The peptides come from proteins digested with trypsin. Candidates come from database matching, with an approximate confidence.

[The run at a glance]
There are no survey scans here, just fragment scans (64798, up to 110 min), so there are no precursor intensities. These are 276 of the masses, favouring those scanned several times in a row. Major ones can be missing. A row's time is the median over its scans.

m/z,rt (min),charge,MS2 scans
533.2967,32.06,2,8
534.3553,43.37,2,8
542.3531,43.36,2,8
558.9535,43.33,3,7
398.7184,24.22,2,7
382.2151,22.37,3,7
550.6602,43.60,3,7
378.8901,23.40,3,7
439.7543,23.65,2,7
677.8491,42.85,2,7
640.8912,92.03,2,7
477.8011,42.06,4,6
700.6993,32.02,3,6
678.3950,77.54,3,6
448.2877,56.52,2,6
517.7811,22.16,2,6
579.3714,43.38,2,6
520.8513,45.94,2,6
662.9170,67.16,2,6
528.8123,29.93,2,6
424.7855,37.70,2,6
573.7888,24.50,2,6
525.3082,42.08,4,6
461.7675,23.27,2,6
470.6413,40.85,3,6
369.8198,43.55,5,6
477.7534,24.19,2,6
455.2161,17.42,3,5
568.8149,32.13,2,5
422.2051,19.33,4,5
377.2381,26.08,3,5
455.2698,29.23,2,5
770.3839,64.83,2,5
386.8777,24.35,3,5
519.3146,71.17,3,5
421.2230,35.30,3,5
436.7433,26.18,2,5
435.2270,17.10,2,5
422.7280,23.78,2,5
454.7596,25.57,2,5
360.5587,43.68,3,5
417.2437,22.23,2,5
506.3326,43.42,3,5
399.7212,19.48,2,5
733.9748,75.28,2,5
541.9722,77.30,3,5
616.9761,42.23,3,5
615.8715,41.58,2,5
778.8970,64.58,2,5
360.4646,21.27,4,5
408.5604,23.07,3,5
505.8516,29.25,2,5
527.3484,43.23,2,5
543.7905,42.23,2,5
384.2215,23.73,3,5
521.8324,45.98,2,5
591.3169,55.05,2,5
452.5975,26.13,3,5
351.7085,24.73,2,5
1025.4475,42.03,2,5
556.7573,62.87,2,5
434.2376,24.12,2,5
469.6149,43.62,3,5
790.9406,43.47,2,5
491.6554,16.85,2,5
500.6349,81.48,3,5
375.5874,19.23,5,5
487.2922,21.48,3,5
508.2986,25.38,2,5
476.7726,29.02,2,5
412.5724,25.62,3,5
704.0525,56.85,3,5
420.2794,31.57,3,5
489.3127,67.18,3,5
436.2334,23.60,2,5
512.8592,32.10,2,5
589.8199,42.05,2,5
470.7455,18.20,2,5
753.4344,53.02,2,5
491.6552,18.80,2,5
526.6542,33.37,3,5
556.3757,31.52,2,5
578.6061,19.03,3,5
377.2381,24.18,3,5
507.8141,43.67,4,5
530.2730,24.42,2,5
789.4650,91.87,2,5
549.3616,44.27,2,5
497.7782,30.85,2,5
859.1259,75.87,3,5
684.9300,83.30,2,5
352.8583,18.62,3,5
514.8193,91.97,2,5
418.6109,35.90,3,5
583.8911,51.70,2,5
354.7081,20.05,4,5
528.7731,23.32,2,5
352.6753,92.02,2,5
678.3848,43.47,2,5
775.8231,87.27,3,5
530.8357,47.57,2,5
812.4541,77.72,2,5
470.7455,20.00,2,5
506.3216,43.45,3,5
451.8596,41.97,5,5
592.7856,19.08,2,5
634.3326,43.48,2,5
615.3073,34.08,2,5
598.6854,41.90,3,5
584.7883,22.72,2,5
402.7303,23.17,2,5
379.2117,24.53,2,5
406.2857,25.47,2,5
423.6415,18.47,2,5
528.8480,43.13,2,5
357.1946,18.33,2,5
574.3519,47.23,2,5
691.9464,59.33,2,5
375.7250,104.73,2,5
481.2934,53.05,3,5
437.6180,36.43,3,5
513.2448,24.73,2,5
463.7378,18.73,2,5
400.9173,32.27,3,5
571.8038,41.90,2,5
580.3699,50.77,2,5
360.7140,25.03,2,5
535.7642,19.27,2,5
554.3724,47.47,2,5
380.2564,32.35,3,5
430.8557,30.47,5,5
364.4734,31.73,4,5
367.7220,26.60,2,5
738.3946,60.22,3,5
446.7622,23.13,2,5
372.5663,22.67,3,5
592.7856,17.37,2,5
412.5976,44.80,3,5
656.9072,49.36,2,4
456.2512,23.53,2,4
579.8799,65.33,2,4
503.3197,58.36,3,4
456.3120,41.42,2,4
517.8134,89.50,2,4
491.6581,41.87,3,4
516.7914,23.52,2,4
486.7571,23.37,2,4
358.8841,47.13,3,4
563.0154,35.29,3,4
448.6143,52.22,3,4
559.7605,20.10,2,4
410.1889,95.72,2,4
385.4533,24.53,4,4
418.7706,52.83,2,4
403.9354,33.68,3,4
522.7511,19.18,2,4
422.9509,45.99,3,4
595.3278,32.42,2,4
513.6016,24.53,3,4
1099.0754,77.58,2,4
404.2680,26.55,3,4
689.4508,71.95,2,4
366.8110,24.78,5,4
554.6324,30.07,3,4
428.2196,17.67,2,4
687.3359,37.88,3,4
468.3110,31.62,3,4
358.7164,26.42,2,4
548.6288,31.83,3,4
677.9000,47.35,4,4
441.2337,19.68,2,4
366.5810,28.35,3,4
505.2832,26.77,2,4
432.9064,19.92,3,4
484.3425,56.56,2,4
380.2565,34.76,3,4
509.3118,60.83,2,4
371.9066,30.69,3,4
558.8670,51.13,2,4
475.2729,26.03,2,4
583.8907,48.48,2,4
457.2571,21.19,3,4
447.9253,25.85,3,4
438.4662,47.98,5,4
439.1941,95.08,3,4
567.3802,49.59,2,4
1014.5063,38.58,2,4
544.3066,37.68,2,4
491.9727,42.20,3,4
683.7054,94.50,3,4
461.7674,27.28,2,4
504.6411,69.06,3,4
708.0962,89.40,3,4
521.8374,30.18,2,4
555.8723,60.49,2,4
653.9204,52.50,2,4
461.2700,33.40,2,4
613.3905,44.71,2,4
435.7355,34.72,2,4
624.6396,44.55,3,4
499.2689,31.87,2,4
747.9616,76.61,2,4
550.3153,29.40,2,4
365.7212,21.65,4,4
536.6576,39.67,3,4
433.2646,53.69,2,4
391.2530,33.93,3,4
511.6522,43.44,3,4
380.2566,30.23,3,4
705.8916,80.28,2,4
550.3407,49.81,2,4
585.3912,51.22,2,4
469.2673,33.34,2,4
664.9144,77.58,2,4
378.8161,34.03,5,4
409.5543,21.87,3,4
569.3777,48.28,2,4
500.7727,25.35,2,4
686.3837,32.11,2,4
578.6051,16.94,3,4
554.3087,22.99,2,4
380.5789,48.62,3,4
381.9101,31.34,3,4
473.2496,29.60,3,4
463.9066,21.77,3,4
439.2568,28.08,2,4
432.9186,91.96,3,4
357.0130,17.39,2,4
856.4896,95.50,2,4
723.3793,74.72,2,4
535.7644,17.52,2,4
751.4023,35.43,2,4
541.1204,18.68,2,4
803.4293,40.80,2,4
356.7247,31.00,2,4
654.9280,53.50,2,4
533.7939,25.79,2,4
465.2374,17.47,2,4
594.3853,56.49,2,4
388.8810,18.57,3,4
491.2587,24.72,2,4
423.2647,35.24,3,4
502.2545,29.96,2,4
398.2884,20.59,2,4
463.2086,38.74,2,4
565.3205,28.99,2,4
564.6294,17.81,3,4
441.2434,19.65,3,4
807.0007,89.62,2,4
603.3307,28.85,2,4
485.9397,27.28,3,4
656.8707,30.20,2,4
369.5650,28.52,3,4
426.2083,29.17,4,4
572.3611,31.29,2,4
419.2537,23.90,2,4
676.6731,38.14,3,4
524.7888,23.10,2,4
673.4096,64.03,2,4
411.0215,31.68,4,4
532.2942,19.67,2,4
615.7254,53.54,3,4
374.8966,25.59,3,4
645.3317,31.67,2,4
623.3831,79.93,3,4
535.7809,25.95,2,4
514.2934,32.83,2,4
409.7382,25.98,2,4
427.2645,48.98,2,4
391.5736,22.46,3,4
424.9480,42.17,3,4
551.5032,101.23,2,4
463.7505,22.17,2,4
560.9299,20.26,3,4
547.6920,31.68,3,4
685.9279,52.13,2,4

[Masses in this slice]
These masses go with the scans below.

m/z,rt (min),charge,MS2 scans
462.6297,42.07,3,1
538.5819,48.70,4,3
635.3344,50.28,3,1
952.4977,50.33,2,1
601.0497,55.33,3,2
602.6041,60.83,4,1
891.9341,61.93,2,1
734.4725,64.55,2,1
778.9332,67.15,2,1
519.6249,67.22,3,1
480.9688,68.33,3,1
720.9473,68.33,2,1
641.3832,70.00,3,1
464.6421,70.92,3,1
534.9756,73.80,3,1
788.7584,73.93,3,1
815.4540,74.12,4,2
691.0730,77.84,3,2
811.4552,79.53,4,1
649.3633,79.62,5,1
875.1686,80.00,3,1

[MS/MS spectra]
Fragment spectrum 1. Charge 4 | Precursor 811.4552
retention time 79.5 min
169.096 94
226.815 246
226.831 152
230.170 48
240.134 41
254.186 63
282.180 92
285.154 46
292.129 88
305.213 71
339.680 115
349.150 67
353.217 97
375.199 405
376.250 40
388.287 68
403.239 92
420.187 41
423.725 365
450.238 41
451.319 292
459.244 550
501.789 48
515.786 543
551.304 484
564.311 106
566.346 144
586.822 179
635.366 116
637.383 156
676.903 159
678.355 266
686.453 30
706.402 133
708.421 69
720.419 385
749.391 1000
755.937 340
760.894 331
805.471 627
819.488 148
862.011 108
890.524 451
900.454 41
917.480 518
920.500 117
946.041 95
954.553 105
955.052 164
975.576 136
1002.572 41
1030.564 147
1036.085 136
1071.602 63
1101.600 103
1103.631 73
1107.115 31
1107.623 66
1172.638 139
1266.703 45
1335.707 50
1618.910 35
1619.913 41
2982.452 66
Annotated peaks: 451.319 [y1]; 566.346 [y2]; 637.383 [y3]; 708.421 [y4]; 805.471 [y5]; 403.239 [y5²⁺]; 920.500 [y6]; 676.903 [y7²⁺]; 720.419 [y8²⁺]; 755.937 [y9²⁺]; 862.011 [y11²⁺]; 890.524 [y12²⁺]; 954.553 [y13²⁺]; 1036.085 [y14²⁺]; 1071.602 [y15²⁺]; 1107.115 [y16²⁺]; 376.250 [b1]; 564.311 [b3]; 678.355 [b4]; 749.391 [b5]; 917.480 [b7]; 1030.564 [b8]; 1101.600 [b9]; 1172.638 [b10]; 1335.707 [b11]; 946.041 [y13-NH3²⁺]; 900.454 [b7-NH3]; 1002.572 [a8]; 169.096 [internal AP]; 240.134 [internal APA]; 282.180 [internal PAI]; 285.154 [internal QGV]; 292.129 [internal YQ]; 349.150 [internal YQG]; 353.217 [internal APAI]; 420.187 [internal AYQG]; 635.366 [internal SK(tmtpro)D]; 706.402 [internal ASK(tmtpro)D]; 305.213 [intact tag]; 955.052 [y13²⁺ iso1]; 1107.623 [y16²⁺ iso1]
Best candidate: (tmtpro)-AGMNAPAIAAYQGVLASK(tmtpro)DPAADK(tmtpro) (confidence 0.99)

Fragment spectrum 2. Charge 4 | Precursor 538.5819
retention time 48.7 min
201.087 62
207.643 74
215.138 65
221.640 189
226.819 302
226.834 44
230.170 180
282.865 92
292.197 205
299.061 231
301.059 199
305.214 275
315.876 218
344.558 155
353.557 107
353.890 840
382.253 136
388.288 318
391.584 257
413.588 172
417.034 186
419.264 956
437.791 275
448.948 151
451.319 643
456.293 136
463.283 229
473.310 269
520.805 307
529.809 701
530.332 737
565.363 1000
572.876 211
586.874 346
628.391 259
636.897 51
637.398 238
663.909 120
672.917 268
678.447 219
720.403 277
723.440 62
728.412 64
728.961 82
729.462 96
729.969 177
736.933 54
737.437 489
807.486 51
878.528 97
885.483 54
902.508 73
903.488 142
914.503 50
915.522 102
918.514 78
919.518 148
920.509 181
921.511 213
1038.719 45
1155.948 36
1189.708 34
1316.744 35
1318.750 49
Annotated peaks: 451.319 [y1]; 565.363 [y2]; 678.447 [y3]; 807.486 [y4]; 878.528 [y5]; 221.640 [b1²⁺]; 437.791 [b2²⁺]; 292.197 [b2³⁺]; 473.310 [b3²⁺]; 315.876 [b3³⁺]; 530.332 [b4²⁺]; 353.890 [b4³⁺]; 586.874 [b5²⁺]; 391.584 [b5³⁺]; 637.398 [b6²⁺]; 672.917 [b7²⁺]; 448.948 [b7³⁺]; 737.437 [b8²⁺]; 628.391 [b6-H2O²⁺]; 663.909 [b7-H2O²⁺]; 201.087 [internal AQ(deam)]; 215.138 [internal LT]; 305.214 [intact tag]
Best candidate: (tmtpro)-HK(tmtpro)ANLTAQ(deam)INK(tmtpro) (confidence 0.99)

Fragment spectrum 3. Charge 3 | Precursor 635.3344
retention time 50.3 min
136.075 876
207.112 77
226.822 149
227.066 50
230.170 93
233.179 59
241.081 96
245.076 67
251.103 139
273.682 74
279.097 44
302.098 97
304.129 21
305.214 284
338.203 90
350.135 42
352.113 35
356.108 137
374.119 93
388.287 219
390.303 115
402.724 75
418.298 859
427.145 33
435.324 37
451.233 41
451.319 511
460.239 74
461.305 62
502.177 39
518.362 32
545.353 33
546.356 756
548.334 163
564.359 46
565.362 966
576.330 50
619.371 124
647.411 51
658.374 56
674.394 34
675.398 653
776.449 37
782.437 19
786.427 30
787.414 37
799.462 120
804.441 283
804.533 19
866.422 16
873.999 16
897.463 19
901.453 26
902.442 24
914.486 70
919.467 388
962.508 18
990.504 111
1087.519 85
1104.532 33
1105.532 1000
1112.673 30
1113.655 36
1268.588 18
Annotated peaks: 451.319 [y1]; 565.362 [y2]; 799.462 [y4]; 914.486 [y5]; 418.298 [b1]; 546.356 [b2]; 675.398 [b3]; 804.441 [b4]; 919.467 [b5]; 990.504 [b6]; 1105.532 [b7]; 1268.588 [b8]; 548.334 [y2-NH3]; 619.371 [y3-NH3]; 782.437 [y4-NH3]; 897.463 [y5-NH3]; 658.374 [b3-NH3]; 786.427 [b4-H2O]; 787.414 [b4-NH3]; 901.453 [b5-H2O]; 902.442 [b5-NH3]; 1087.519 [b7-H2O]; 390.303 [a1]; 518.362 [a2]; 776.449 [a4]; 962.508 [a6]; 227.066 [internal ED-H2O]; 245.076 [internal ED]; 251.103 [internal DY-CO]; 279.097 [internal DY]; 302.098 [internal DAD]; 350.135 [internal ADY]; 356.108 [internal EED-H2O]; 374.119 [internal EED]; 502.177 [internal QEED]; 136.075 [imm Y]; 305.214 [intact tag]
Best candidate: (tmtpro)-IQEEDADYANK(tmtpro) (confidence 0.99)

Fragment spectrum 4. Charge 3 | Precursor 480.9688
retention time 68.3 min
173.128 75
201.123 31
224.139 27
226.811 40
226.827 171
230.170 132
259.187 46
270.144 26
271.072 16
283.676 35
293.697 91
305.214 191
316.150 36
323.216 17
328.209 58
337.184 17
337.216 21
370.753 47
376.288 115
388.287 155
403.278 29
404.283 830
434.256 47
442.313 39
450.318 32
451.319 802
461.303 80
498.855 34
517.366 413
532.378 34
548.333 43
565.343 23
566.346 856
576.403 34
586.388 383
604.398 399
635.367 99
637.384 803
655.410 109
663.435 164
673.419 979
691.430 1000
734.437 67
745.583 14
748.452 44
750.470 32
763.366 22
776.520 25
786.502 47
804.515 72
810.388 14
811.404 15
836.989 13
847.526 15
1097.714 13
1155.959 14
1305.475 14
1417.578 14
Annotated peaks: 451.319 [y1]; 566.346 [y2]; 283.676 [y2²⁺]; 637.384 [y3]; 750.470 [y4]; 404.283 [b1]; 517.366 [b2]; 604.398 [b3]; 691.430 [b4]; 804.515 [b5]; 548.333 [y2-H2O]; 586.388 [b3-H2O]; 673.419 [b4-H2O]; 786.502 [b5-H2O]; 376.288 [a1]; 576.403 [a3]; 663.435 [a4]; 776.520 [a5]; 173.128 [internal LS-CO]; 201.123 [internal LS]; 305.214 [intact tag]
Best candidate: (tmtpro)-VLSSIADK(tmtpro) (confidence 0.99)

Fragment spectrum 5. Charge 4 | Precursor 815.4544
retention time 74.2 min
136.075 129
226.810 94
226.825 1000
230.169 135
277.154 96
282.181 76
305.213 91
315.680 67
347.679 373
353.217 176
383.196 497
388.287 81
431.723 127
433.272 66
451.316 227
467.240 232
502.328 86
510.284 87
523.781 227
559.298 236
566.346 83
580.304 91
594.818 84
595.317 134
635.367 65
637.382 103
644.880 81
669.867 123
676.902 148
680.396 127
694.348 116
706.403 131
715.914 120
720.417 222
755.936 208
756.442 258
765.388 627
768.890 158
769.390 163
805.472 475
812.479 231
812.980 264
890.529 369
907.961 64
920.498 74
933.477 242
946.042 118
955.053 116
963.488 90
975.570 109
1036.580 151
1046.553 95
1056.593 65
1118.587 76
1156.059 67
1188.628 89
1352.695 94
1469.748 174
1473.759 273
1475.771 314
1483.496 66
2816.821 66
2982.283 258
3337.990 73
Against scan 1, this peptide measures about 16.00 Da heavier. Shared peaks include that scan's y2, y3, y5, y6, y7²⁺, y8²⁺, y9²⁺ and y12²⁺. Shifted by that mass: scan 1's b3 to 580.304, b4 to 694.348, b5 to 765.388, b7 to 933.477, b8 to 1046.553.
Annotated peaks: 451.316 [y1]; 566.346 [y2]; 637.382 [y3]; 805.472 [y5]; 920.498 [y6]; 676.902 [y7²⁺]; 720.417 [y8²⁺]; 755.936 [y9²⁺]; 812.479 [y10²⁺]; 890.529 [y12²⁺]; 433.272 [b2]; 580.304 [b3]; 694.348 [b4]; 765.388 [b5]; 933.477 [b7]; 1046.553 [b8]; 1188.628 [b10]; 946.042 [y13-NH3²⁺]; 282.181 [internal PAI]; 353.217 [internal APAI]; 635.367 [internal SK(tmtpro)D]; 706.403 [internal ASK(tmtpro)D]; 136.075 [imm Y]; 305.213 [intact tag]; 756.442 [y9²⁺ iso1]; 812.980 [y10²⁺ iso1]
Best candidate: (tmtpro)-AGM(ox)NAPAIAAYQGVLASK(tmtpro)DPAADK(tmtpro) (confidence 0.99)

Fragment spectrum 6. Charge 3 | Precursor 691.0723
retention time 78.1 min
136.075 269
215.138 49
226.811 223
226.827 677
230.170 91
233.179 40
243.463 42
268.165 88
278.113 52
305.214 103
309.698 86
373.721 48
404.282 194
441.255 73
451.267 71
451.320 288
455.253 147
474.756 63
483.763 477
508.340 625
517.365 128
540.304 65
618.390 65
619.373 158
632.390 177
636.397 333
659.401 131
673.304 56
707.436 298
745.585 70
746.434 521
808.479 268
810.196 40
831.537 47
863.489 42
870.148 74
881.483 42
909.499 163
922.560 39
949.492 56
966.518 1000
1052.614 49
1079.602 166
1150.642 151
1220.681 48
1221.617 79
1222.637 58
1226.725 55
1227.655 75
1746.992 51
Annotated peaks: 451.320 [y1]; 508.340 [y2]; 636.397 [y3]; 707.436 [y4]; 808.479 [y5]; 404.282 [b1]; 517.365 [b2]; 632.390 [b3]; 746.434 [b4]; 909.499 [b5]; 966.518 [b6]; 1079.602 [b7]; 1150.642 [b8]; 618.390 [y3-H2O]; 619.373 [y3-NH3]; 949.492 [b6-NH3]; 215.138 [internal LT]; 278.113 [internal NY]; 136.075 [imm Y]; 305.214 [intact tag]
Best candidate: (tmtpro)-VLN(deam)NYGIALTAQGK(tmtpro) (confidence 0.95)

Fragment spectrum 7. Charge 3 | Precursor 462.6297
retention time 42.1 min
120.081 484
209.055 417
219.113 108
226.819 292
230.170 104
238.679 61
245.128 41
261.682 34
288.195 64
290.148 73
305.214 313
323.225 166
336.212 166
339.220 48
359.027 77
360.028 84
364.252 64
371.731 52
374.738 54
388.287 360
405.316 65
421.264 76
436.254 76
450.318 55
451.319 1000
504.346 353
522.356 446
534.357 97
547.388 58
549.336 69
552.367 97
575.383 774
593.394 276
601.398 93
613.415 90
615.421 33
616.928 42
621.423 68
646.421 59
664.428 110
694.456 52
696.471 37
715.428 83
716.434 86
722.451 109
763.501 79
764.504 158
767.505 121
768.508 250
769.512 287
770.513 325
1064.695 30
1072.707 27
Annotated peaks: 451.319 [y1]; 522.356 [y2]; 261.682 [y2²⁺]; 593.394 [y3]; 664.428 [y4]; 504.346 [b2]; 575.383 [b3]; 288.195 [b3²⁺]; 722.451 [b4]; 646.421 [y4-H2O]; 405.316 [a1]; 547.388 [a3]; 694.456 [a4]; 219.113 [internal AF]; 290.148 [internal AAF]; 120.081 [imm F]; 305.214 [intact tag]
Best candidate: K(tmtpro)AAFAAAK(tmtpro) (confidence 0.85); else other (confidence 0.15)

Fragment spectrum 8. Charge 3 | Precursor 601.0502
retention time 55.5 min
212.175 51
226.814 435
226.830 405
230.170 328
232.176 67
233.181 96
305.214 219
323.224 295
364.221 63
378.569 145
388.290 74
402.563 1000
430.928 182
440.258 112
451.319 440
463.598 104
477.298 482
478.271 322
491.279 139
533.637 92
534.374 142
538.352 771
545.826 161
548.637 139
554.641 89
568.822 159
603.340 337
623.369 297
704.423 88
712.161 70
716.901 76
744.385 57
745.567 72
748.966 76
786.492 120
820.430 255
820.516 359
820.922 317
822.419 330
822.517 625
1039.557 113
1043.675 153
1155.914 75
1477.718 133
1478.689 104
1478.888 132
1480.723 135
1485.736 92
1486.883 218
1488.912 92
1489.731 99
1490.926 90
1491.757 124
Annotated peaks: no ion series assigned
Best candidate: none found

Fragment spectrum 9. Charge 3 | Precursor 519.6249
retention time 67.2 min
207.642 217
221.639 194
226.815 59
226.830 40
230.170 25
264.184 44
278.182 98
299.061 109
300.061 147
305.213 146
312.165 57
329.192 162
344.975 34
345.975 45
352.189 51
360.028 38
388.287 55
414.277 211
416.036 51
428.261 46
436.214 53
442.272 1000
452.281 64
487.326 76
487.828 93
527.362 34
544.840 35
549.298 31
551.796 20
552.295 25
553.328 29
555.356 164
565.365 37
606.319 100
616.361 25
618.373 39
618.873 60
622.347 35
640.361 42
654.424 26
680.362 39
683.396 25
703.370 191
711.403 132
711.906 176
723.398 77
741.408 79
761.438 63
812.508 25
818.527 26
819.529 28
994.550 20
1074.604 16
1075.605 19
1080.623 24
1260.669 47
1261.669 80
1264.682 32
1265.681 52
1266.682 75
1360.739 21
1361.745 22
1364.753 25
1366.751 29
Annotated peaks: 436.214 [y4]; 549.298 [y5]; 606.319 [y6]; 703.370 [y7]; 352.189 [y7²⁺]; 452.281 [b1]; 553.328 [b2]; 640.361 [b3]; 741.408 [b4]; 622.347 [b3-H2O]; 723.398 [b4-H2O]; 305.213 [intact tag]
Best candidate: (tmtpro)-FTSTLPGISSSR (confidence 0.99)

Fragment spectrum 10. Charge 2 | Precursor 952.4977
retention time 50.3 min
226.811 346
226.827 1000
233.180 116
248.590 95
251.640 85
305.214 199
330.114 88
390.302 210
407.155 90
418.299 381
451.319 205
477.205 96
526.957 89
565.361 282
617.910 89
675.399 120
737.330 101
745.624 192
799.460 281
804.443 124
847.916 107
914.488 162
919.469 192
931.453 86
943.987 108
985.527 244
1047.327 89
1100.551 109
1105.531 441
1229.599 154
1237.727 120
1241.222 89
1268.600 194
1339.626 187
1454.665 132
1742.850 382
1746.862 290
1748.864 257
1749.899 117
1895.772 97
The same neutral mass as scan 3, at another charge and at about the same time. Shared peaks include that scan's b4, b5, b7, b8, y1, y2, y4 and y5.
Annotated peaks: 451.319 [y1]; 565.361 [y2]; 799.460 [y4]; 914.488 [y5]; 985.527 [y6]; 1100.551 [y7]; 1229.599 [y8]; 418.299 [b1]; 675.399 [b3]; 804.443 [b4]; 919.469 [b5]; 1105.531 [b7]; 1268.600 [b8]; 1339.626 [b9]; 390.302 [a1]; 943.987 [p-NH3²⁺]; 305.214 [intact tag]
Best candidate: (tmtpro)-IQEEDADYANK(tmtpro) (confidence 0.99)

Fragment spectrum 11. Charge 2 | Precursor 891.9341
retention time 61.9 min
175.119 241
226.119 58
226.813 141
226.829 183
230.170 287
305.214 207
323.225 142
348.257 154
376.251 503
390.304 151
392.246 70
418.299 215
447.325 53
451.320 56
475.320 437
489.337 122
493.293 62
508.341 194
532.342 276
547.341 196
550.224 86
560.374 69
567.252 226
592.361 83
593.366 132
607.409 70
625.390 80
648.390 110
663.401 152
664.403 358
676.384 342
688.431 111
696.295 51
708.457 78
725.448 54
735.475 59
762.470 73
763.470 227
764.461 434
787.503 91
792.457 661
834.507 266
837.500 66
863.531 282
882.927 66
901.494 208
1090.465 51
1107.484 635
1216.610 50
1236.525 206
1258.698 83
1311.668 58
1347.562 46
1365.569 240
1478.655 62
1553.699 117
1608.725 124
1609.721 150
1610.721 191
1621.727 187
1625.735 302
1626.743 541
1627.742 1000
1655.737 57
Annotated peaks: 175.119 [y1]; 567.252 [y4]; 696.295 [y5]; 1107.484 [y8]; 1236.525 [y9]; 1365.569 [y10]; 418.299 [b1]; 547.341 [b2]; 676.384 [b3]; 901.494 [b5]; 1216.610 [b7]; 550.224 [y4-NH3]; 1090.465 [y8-NH3]; 1347.562 [y10-H2O]; 390.304 [a1]; 648.390 [a3]; 882.927 [p-H2O²⁺]; 305.214 [intact tag]
Best candidate: (tmtpro)-IEEPQWENYDR (confidence 0.99)

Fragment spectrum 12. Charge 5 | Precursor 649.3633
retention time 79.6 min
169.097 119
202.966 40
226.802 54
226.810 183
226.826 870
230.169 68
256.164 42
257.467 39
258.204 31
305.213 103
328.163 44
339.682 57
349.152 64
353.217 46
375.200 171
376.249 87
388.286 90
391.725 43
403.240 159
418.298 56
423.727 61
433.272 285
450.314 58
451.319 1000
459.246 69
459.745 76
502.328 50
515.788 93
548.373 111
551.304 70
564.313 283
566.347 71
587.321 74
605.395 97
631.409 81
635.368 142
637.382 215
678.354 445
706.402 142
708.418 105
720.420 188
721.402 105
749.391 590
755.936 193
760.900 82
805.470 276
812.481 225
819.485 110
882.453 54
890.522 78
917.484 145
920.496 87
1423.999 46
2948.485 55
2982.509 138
Same neutral mass as scan 1, in a different charge state and at about the same time. The peaks in common include that scan's y3, y4, y5, y5²⁺, y6, y8²⁺, y9²⁺ and y12²⁺.
Annotated peaks: 451.319 [y1]; 566.347 [y2]; 637.382 [y3]; 708.418 [y4]; 805.470 [y5]; 403.240 [y5²⁺]; 920.496 [y6]; 720.420 [y8²⁺]; 755.936 [y9²⁺]; 812.481 [y10²⁺]; 890.522 [y12²⁺]; 376.249 [b1]; 433.272 [b2]; 564.313 [b3]; 678.354 [b4]; 749.391 [b5]; 917.484 [b7]; 169.097 [internal AP]; 256.164 [internal AIA]; 349.152 [internal YQG]; 353.217 [internal APAI]; 587.321 [internal PAIAAY]; 635.368 [internal SK(tmtpro)D]; 706.402 [internal ASK(tmtpro)D]; 305.213 [intact tag]
Best candidate: (tmtpro)-AGMNAPAIAAYQGVLASK(tmtpro)DPAADK(tmtpro) (confidence 0.99)

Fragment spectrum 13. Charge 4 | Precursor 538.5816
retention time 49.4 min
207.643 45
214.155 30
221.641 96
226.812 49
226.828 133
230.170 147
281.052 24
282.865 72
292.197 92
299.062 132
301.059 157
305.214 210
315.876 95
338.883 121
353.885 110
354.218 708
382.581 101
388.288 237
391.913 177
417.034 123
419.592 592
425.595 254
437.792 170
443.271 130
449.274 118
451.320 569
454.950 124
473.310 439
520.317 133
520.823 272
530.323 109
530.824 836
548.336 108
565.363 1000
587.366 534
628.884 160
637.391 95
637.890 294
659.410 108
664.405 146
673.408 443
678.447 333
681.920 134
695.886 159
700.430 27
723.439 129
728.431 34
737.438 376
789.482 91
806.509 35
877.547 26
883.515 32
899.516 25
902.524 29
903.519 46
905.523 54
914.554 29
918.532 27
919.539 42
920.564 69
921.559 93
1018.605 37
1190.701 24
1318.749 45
Same precursor as scan 2. A modification may sit on another residue here, which would move the fragments between the two sites. The peaks in common include scan 2's b2²⁺, b2³⁺, b3²⁺, b3³⁺, b8²⁺, y1, y2 and y3.
Annotated peaks: 451.320 [y1]; 565.363 [y2]; 678.447 [y3]; 806.509 [y4]; 877.547 [y5]; 221.641 [b1²⁺]; 437.792 [b2²⁺]; 292.197 [b2³⁺]; 473.310 [b3²⁺]; 315.876 [b3³⁺]; 530.824 [b4²⁺]; 354.218 [b4³⁺]; 587.366 [b5²⁺]; 391.913 [b5³⁺]; 637.890 [b6²⁺]; 425.595 [b6³⁺]; 673.408 [b7²⁺]; 449.274 [b7³⁺]; 737.438 [b8²⁺]; 548.336 [y2-NH3]; 789.482 [y4-NH3]; 628.884 [b6-H2O²⁺]; 664.405 [b7-H2O²⁺]; 728.431 [b8-H2O²⁺]; 305.214 [intact tag]
Best candidate: (tmtpro)-HK(tmtpro)AN(deam)LTAQINK(tmtpro) (confidence 0.99)

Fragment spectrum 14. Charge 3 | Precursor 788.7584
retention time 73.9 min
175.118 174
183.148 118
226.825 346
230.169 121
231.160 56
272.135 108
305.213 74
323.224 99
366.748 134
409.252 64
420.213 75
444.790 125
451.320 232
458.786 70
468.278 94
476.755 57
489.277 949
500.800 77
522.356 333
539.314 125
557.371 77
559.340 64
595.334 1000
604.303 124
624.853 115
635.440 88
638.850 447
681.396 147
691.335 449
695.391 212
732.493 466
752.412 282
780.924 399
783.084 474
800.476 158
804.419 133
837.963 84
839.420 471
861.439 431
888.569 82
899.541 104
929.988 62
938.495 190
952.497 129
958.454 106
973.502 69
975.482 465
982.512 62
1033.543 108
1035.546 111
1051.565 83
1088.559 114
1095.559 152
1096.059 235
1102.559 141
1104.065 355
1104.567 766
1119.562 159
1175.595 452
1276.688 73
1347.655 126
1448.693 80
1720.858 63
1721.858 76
Annotated peaks: 175.118 [y1]; 489.277 [y4]; 604.303 [y5]; 691.335 [y6]; 804.419 [y7]; 861.439 [y8]; 975.482 [y9]; 1088.559 [y10]; 1175.595 [y11]; 1347.655 [y13]; 1448.693 [y14]; 231.160 [b1²⁺]; 409.252 [b4²⁺]; 458.786 [b5²⁺]; 595.334 [b8²⁺]; 1276.688 [b9]; 638.850 [b9²⁺]; 695.391 [b10²⁺]; 752.412 [b11²⁺]; 780.924 [b12²⁺]; 938.495 [b15²⁺]; 272.135 [y2-NH3]; 958.454 [y9-NH3]; 557.371 [b2-NH3]; 800.476 [b4-NH3]; 899.541 [b5-NH3]; 500.800 [b6-NH3²⁺]; 929.988 [b15-NH3²⁺]; 973.502 [b16-NH3²⁺]; 783.084 [p-NH3³⁺]; 305.213 [intact tag]
Best candidate: (tmtpro)-RIWGVTGDSLNGLSDSLNR (confidence 0.99)

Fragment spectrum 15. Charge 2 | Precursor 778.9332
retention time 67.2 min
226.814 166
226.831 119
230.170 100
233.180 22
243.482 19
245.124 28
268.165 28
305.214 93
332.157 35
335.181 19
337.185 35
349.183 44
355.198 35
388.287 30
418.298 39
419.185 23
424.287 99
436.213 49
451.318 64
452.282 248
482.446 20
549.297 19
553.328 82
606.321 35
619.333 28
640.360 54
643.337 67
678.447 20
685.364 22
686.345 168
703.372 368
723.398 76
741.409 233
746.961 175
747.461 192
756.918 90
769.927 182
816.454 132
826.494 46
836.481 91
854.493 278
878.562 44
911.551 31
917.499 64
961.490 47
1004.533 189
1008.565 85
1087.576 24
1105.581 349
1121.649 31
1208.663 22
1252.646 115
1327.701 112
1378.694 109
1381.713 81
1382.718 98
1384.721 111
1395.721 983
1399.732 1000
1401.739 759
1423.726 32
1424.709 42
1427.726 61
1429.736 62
The same neutral mass as scan 9, at another charge and at about the same time. Recurring here: that scan's b1, b2, b3, b4, y4, y5, y6 and y7.
Annotated peaks: 349.183 [y3]; 436.213 [y4]; 549.297 [y5]; 606.321 [y6]; 703.372 [y7]; 816.454 [y8]; 917.499 [y9]; 1004.533 [y10]; 1105.581 [y11]; 452.282 [b1]; 553.328 [b2]; 640.360 [b3]; 741.409 [b4]; 854.493 [b5]; 1008.565 [b7]; 1121.649 [b8]; 245.124 [y2-NH3]; 332.157 [y3-NH3]; 419.185 [y4-NH3]; 685.364 [y7-H2O]; 686.345 [y7-NH3]; 1087.576 [y11-H2O]; 723.398 [b4-H2O]; 836.481 [b5-H2O]; 424.287 [a1]; 826.494 [a5]; 769.927 [p-H2O²⁺]; 268.165 [internal LPG]; 355.198 [internal PGIS]; 305.214 [intact tag]
Best candidate: (tmtpro)-FTSTLPGISSSR (confidence 0.99)

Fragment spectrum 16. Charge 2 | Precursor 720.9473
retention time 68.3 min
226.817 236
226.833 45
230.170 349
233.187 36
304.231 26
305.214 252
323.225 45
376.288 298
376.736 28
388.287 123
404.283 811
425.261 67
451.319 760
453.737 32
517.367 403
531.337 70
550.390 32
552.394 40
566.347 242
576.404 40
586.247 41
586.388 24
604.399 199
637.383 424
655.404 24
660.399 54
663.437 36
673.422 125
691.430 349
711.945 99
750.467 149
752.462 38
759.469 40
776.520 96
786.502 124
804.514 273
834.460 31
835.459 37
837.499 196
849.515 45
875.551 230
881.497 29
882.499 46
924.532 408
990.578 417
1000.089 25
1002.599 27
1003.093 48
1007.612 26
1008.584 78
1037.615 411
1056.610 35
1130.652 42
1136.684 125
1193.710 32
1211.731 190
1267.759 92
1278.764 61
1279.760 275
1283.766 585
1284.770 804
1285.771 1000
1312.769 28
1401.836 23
Same neutral mass as scan 4, at another charge and at about the same time. The peaks in common include that scan's b2, b3, b4, b5, y1, y2, y3 and y4.
Annotated peaks: 451.319 [y1]; 566.347 [y2]; 637.383 [y3]; 750.467 [y4]; 837.499 [y5]; 924.532 [y6]; 1037.615 [y7]; 404.283 [b1]; 517.367 [b2]; 604.399 [b3]; 691.430 [b4]; 804.514 [b5]; 875.551 [b6]; 990.578 [b7]; 586.388 [b3-H2O]; 673.422 [b4-H2O]; 786.502 [b5-H2O]; 376.288 [a1]; 576.404 [a3]; 663.437 [a4]; 776.520 [a5]; 711.945 [p-H2O²⁺]; 305.214 [intact tag]
Best candidate: (tmtpro)-VLSSIADK(tmtpro) (confidence 0.99)

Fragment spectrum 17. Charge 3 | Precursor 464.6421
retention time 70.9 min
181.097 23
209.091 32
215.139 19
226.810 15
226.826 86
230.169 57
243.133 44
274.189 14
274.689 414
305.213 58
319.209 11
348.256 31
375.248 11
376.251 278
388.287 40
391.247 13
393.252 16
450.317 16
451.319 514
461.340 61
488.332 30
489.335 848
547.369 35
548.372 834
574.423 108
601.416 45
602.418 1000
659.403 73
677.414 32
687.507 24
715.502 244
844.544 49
Annotated peaks: 451.319 [y1]; 548.372 [y2]; 274.689 [y2²⁺]; 677.414 [y3]; 376.251 [b1]; 489.335 [b2]; 602.418 [b3]; 715.502 [b4]; 844.544 [b5]; 659.403 [y3-H2O]; 348.256 [a1]; 461.340 [a2]; 574.423 [a3]; 687.507 [a4]; 215.139 [internal LE-CO]; 243.133 [internal LE]; 305.213 [intact tag]
Best candidate: (tmtpro)-ALILEPK(tmtpro) (confidence 0.99)

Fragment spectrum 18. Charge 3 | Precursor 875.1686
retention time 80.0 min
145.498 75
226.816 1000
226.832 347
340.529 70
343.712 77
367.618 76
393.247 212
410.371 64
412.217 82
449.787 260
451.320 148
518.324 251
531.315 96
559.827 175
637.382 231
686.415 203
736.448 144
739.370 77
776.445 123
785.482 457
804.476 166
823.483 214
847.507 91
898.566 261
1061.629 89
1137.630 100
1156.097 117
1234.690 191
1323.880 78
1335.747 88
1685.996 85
Annotated peaks: 451.320 [y1]; 637.382 [y3]; 736.448 [y4]; 823.483 [y5]; 1234.690 [y9]; 1335.747 [y10]; 518.324 [b2]; 686.415 [b4]; 785.482 [b5]; 898.566 [b6]; 1061.629 [b7]; 412.217 [internal PTNV]
Best candidate: (tmtpro)-NVPAVIYGAVTPTNVSVGEK(tmtpro) (confidence 0.99)

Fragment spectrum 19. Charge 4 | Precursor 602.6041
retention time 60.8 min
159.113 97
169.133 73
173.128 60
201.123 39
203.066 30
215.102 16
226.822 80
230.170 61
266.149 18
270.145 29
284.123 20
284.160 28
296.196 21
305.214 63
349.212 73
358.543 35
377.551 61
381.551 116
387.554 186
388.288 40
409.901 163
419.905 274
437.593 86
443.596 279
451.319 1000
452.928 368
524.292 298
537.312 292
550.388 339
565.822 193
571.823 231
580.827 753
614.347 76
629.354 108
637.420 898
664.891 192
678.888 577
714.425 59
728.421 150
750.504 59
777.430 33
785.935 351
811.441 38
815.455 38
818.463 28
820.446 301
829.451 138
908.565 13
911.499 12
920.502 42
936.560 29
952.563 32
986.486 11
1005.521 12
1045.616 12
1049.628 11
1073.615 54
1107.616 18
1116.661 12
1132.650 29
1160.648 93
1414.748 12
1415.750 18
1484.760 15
Annotated peaks: 451.319 [y1]; 550.388 [y2]; 637.420 [y3]; 750.504 [y4]; 952.563 [y6]; 936.560 [b5]; 1073.615 [b6]; 537.312 [b6²⁺]; 358.543 [b6³⁺]; 1160.648 [b7]; 580.827 [b7²⁺]; 387.554 [b7³⁺]; 629.354 [b8²⁺]; 419.905 [b8³⁺]; 678.888 [b9²⁺]; 452.928 [b9³⁺]; 728.421 [b10²⁺]; 785.935 [b11²⁺]; 524.292 [b11³⁺]; 829.451 [b12²⁺]; 571.823 [b7-H2O²⁺]; 820.446 [b12-H2O²⁺]; 920.502 [b14-H2O²⁺]; 908.565 [a5]; 1045.616 [a6]; 1132.650 [a7]; 173.128 [internal SI-CO]; 201.123 [internal SI]; 203.066 [internal DS]; 215.102 [internal VD]; 266.149 [internal SPV-H2O]; 284.160 [internal SPV]; 296.196 [internal PVV]; 305.214 [intact tag]
Best candidate: (tmtpro)-RVFQTHSPVVDSISVK(tmtpro) (confidence 0.99)

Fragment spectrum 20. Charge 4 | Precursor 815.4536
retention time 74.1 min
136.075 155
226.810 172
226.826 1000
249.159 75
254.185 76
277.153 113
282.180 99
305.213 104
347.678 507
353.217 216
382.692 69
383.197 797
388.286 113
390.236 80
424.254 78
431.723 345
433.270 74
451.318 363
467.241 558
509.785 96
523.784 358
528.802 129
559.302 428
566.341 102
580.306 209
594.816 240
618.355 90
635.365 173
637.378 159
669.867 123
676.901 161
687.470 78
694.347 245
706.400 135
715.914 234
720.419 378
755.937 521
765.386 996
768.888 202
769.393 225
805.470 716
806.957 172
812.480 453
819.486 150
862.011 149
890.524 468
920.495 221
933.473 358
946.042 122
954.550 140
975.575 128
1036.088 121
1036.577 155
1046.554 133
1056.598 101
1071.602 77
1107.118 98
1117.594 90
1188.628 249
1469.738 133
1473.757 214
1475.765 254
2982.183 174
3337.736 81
The same precursor as scan 5 and at about the same time. The peaks in common include that scan's y3, y5, y6, y7²⁺, y8²⁺, y9²⁺, y10²⁺ and y12²⁺.
Annotated peaks: 451.318 [y1]; 566.341 [y2]; 637.378 [y3]; 805.470 [y5]; 920.495 [y6]; 676.901 [y7²⁺]; 720.419 [y8²⁺]; 755.937 [y9²⁺]; 812.480 [y10²⁺]; 862.011 [y11²⁺]; 890.524 [y12²⁺]; 954.550 [y13²⁺]; 1036.088 [y14²⁺]; 1071.602 [y15²⁺]; 1107.118 [y16²⁺]; 433.270 [b2]; 580.306 [b3]; 694.347 [b4]; 765.386 [b5]; 933.473 [b7]; 1046.554 [b8]; 1117.594 [b9]; 1188.628 [b10]; 946.042 [y13-NH3²⁺]; 282.180 [internal PAI]; 353.217 [internal APAI]; 424.254 [internal PAIAA]; 635.365 [internal SK(tmtpro)D]; 706.400 [internal ASK(tmtpro)D]; 136.075 [imm Y]; 305.213 [intact tag]
Best candidate: (tmtpro)-AGM(ox)NAPAIAAYQGVLASK(tmtpro)DPAADK(tmtpro) (confidence 0.99)

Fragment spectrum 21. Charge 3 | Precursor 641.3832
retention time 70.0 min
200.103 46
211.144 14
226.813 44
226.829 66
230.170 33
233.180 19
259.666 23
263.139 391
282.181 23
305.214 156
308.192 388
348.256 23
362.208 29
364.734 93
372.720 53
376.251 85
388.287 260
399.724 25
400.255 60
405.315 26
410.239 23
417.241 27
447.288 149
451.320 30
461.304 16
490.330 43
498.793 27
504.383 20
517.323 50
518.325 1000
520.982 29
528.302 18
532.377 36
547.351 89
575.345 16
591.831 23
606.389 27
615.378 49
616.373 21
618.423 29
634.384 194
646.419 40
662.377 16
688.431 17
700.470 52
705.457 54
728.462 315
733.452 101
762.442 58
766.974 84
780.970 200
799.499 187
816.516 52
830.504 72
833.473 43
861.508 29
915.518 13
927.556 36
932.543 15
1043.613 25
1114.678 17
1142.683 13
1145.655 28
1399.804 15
Annotated peaks: 263.139 [y2]; 362.208 [y3]; 376.251 [b1]; 447.288 [b2]; 518.325 [b3]; 615.378 [b4]; 728.462 [b5]; 799.499 [b6]; 927.556 [b7]; 780.970 [b10²⁺]; 830.504 [b11²⁺]; 348.256 [a1]; 490.330 [a3]; 700.470 [a5]; 200.103 [internal AQ]; 211.144 [internal PI]; 282.181 [internal API]; 410.239 [internal PIAQ]; 504.383 [internal K(tmtpro)V-CO]; 532.377 [internal K(tmtpro)V]; 547.351 [internal NK(tmtpro)]; 616.373 [internal SNK(tmtpro)-H2O]; 634.384 [internal SNK(tmtpro)]; 646.419 [internal NK(tmtpro)V]; 733.452 [internal SNK(tmtpro)V]; 762.442 [internal QSNK(tmtpro)]; 305.214 [intact tag]
Best candidate: (tmtpro)-AAAPIAQSNK(tmtpro)VPF (confidence 0.99)

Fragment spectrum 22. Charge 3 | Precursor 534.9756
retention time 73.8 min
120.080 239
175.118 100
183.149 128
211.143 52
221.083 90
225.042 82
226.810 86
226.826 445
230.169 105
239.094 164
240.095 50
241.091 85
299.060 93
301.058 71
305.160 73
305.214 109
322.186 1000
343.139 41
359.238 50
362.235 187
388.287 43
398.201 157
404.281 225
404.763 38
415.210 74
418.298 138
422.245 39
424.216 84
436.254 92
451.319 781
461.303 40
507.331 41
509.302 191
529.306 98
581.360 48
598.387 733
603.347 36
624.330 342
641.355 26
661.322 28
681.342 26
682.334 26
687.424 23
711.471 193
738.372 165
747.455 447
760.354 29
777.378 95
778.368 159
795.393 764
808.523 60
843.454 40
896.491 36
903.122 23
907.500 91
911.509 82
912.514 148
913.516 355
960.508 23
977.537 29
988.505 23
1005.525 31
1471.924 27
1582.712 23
Annotated peaks: 451.319 [y1]; 598.387 [y2]; 711.471 [y3]; 808.523 [y4]; 404.763 [y4²⁺]; 362.235 [b1]; 509.302 [b2]; 624.330 [b3]; 738.372 [b4]; 795.393 [b5]; 1005.525 [b7]; 581.360 [y2-NH3]; 777.378 [b5-H2O]; 778.368 [b5-NH3]; 988.505 [b7-NH3]; 977.537 [a7]; 183.149 [internal PL-CO]; 211.143 [internal PL]; 120.080 [imm F]; 305.214 [intact tag]
Best candidate: (tmtpro)-GFDNGPLFK(tmtpro) (confidence 0.99)

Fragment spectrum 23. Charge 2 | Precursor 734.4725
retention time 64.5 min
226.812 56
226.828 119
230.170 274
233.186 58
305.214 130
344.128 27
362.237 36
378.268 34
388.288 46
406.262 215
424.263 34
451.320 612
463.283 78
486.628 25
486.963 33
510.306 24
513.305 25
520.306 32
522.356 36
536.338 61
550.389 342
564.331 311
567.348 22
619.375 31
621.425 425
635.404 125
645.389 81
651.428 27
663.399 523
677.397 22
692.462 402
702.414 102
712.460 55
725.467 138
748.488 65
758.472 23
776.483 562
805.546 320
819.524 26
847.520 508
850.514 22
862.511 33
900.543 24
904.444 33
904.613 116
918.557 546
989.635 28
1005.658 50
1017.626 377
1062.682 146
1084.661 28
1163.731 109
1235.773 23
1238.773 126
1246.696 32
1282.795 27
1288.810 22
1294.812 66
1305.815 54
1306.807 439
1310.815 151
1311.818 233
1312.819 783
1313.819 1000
Annotated peaks: 451.320 [y1]; 550.389 [y2]; 621.425 [y3]; 692.462 [y4]; 805.546 [y5]; 904.613 [y6]; 1005.658 [y7]; 1062.682 [y8]; 406.262 [b1]; 463.283 [b2]; 564.331 [b3]; 663.399 [b4]; 776.483 [b5]; 847.520 [b6]; 918.557 [b7]; 1017.626 [b8]; 645.389 [b4-H2O]; 758.472 [b5-H2O]; 900.543 [b7-H2O]; 378.268 [a1]; 536.338 [a3]; 635.404 [a4]; 748.488 [a5]; 819.524 [a6]; 989.635 [a8]; 725.467 [p-H2O²⁺]; 305.214 [intact tag]
Best candidate: (tmtpro)-TGTVLAAVK(tmtpro) (confidence 0.99)

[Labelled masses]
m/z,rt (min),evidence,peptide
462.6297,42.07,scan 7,K(tmtpro)AAFAAAK(tmtpro)
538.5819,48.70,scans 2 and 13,(tmtpro)-HK(tmtpro)ANLTAQ(deam)INK(tmtpro)
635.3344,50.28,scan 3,(tmtpro)-IQEEDADYANK(tmtpro)
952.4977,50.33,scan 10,(tmtpro)-IQEEDADYANK(tmtpro)
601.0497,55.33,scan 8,unknown
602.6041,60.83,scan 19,(tmtpro)-RVFQTHSPVVDSISVK(tmtpro)
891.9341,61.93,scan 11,(tmtpro)-IEEPQWENYDR
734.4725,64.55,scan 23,(tmtpro)-TGTVLAAVK(tmtpro)
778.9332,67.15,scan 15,(tmtpro)-FTSTLPGISSSR
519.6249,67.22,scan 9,(tmtpro)-FTSTLPGISSSR
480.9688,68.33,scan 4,(tmtpro)-VLSSIADK(tmtpro)
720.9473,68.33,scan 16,(tmtpro)-VLSSIADK(tmtpro)
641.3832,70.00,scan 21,(tmtpro)-AAAPIAQSNK(tmtpro)VPF
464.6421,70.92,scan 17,(tmtpro)-ALILEPK(tmtpro)
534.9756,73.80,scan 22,(tmtpro)-GFDNGPLFK(tmtpro)
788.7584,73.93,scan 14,(tmtpro)-RIWGVTGDSLNGLSDSLNR
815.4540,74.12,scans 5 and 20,(tmtpro)-AGM(ox)NAPAIAAYQGVLASK(tmtpro)DPAADK(tmtpro)
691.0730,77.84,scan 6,(tmtpro)-VLN(deam)NYGIALTAQGK(tmtpro)
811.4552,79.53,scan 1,(tmtpro)-AGMNAPAIAAYQGVLASK(tmtpro)DPAADK(tmtpro)
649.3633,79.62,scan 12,(tmtpro)-AGMNAPAIAAYQGVLASK(tmtpro)DPAADK(tmtpro)
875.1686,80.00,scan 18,(tmtpro)-NVPAVIYGAVTPTNVSVGEK(tmtpro)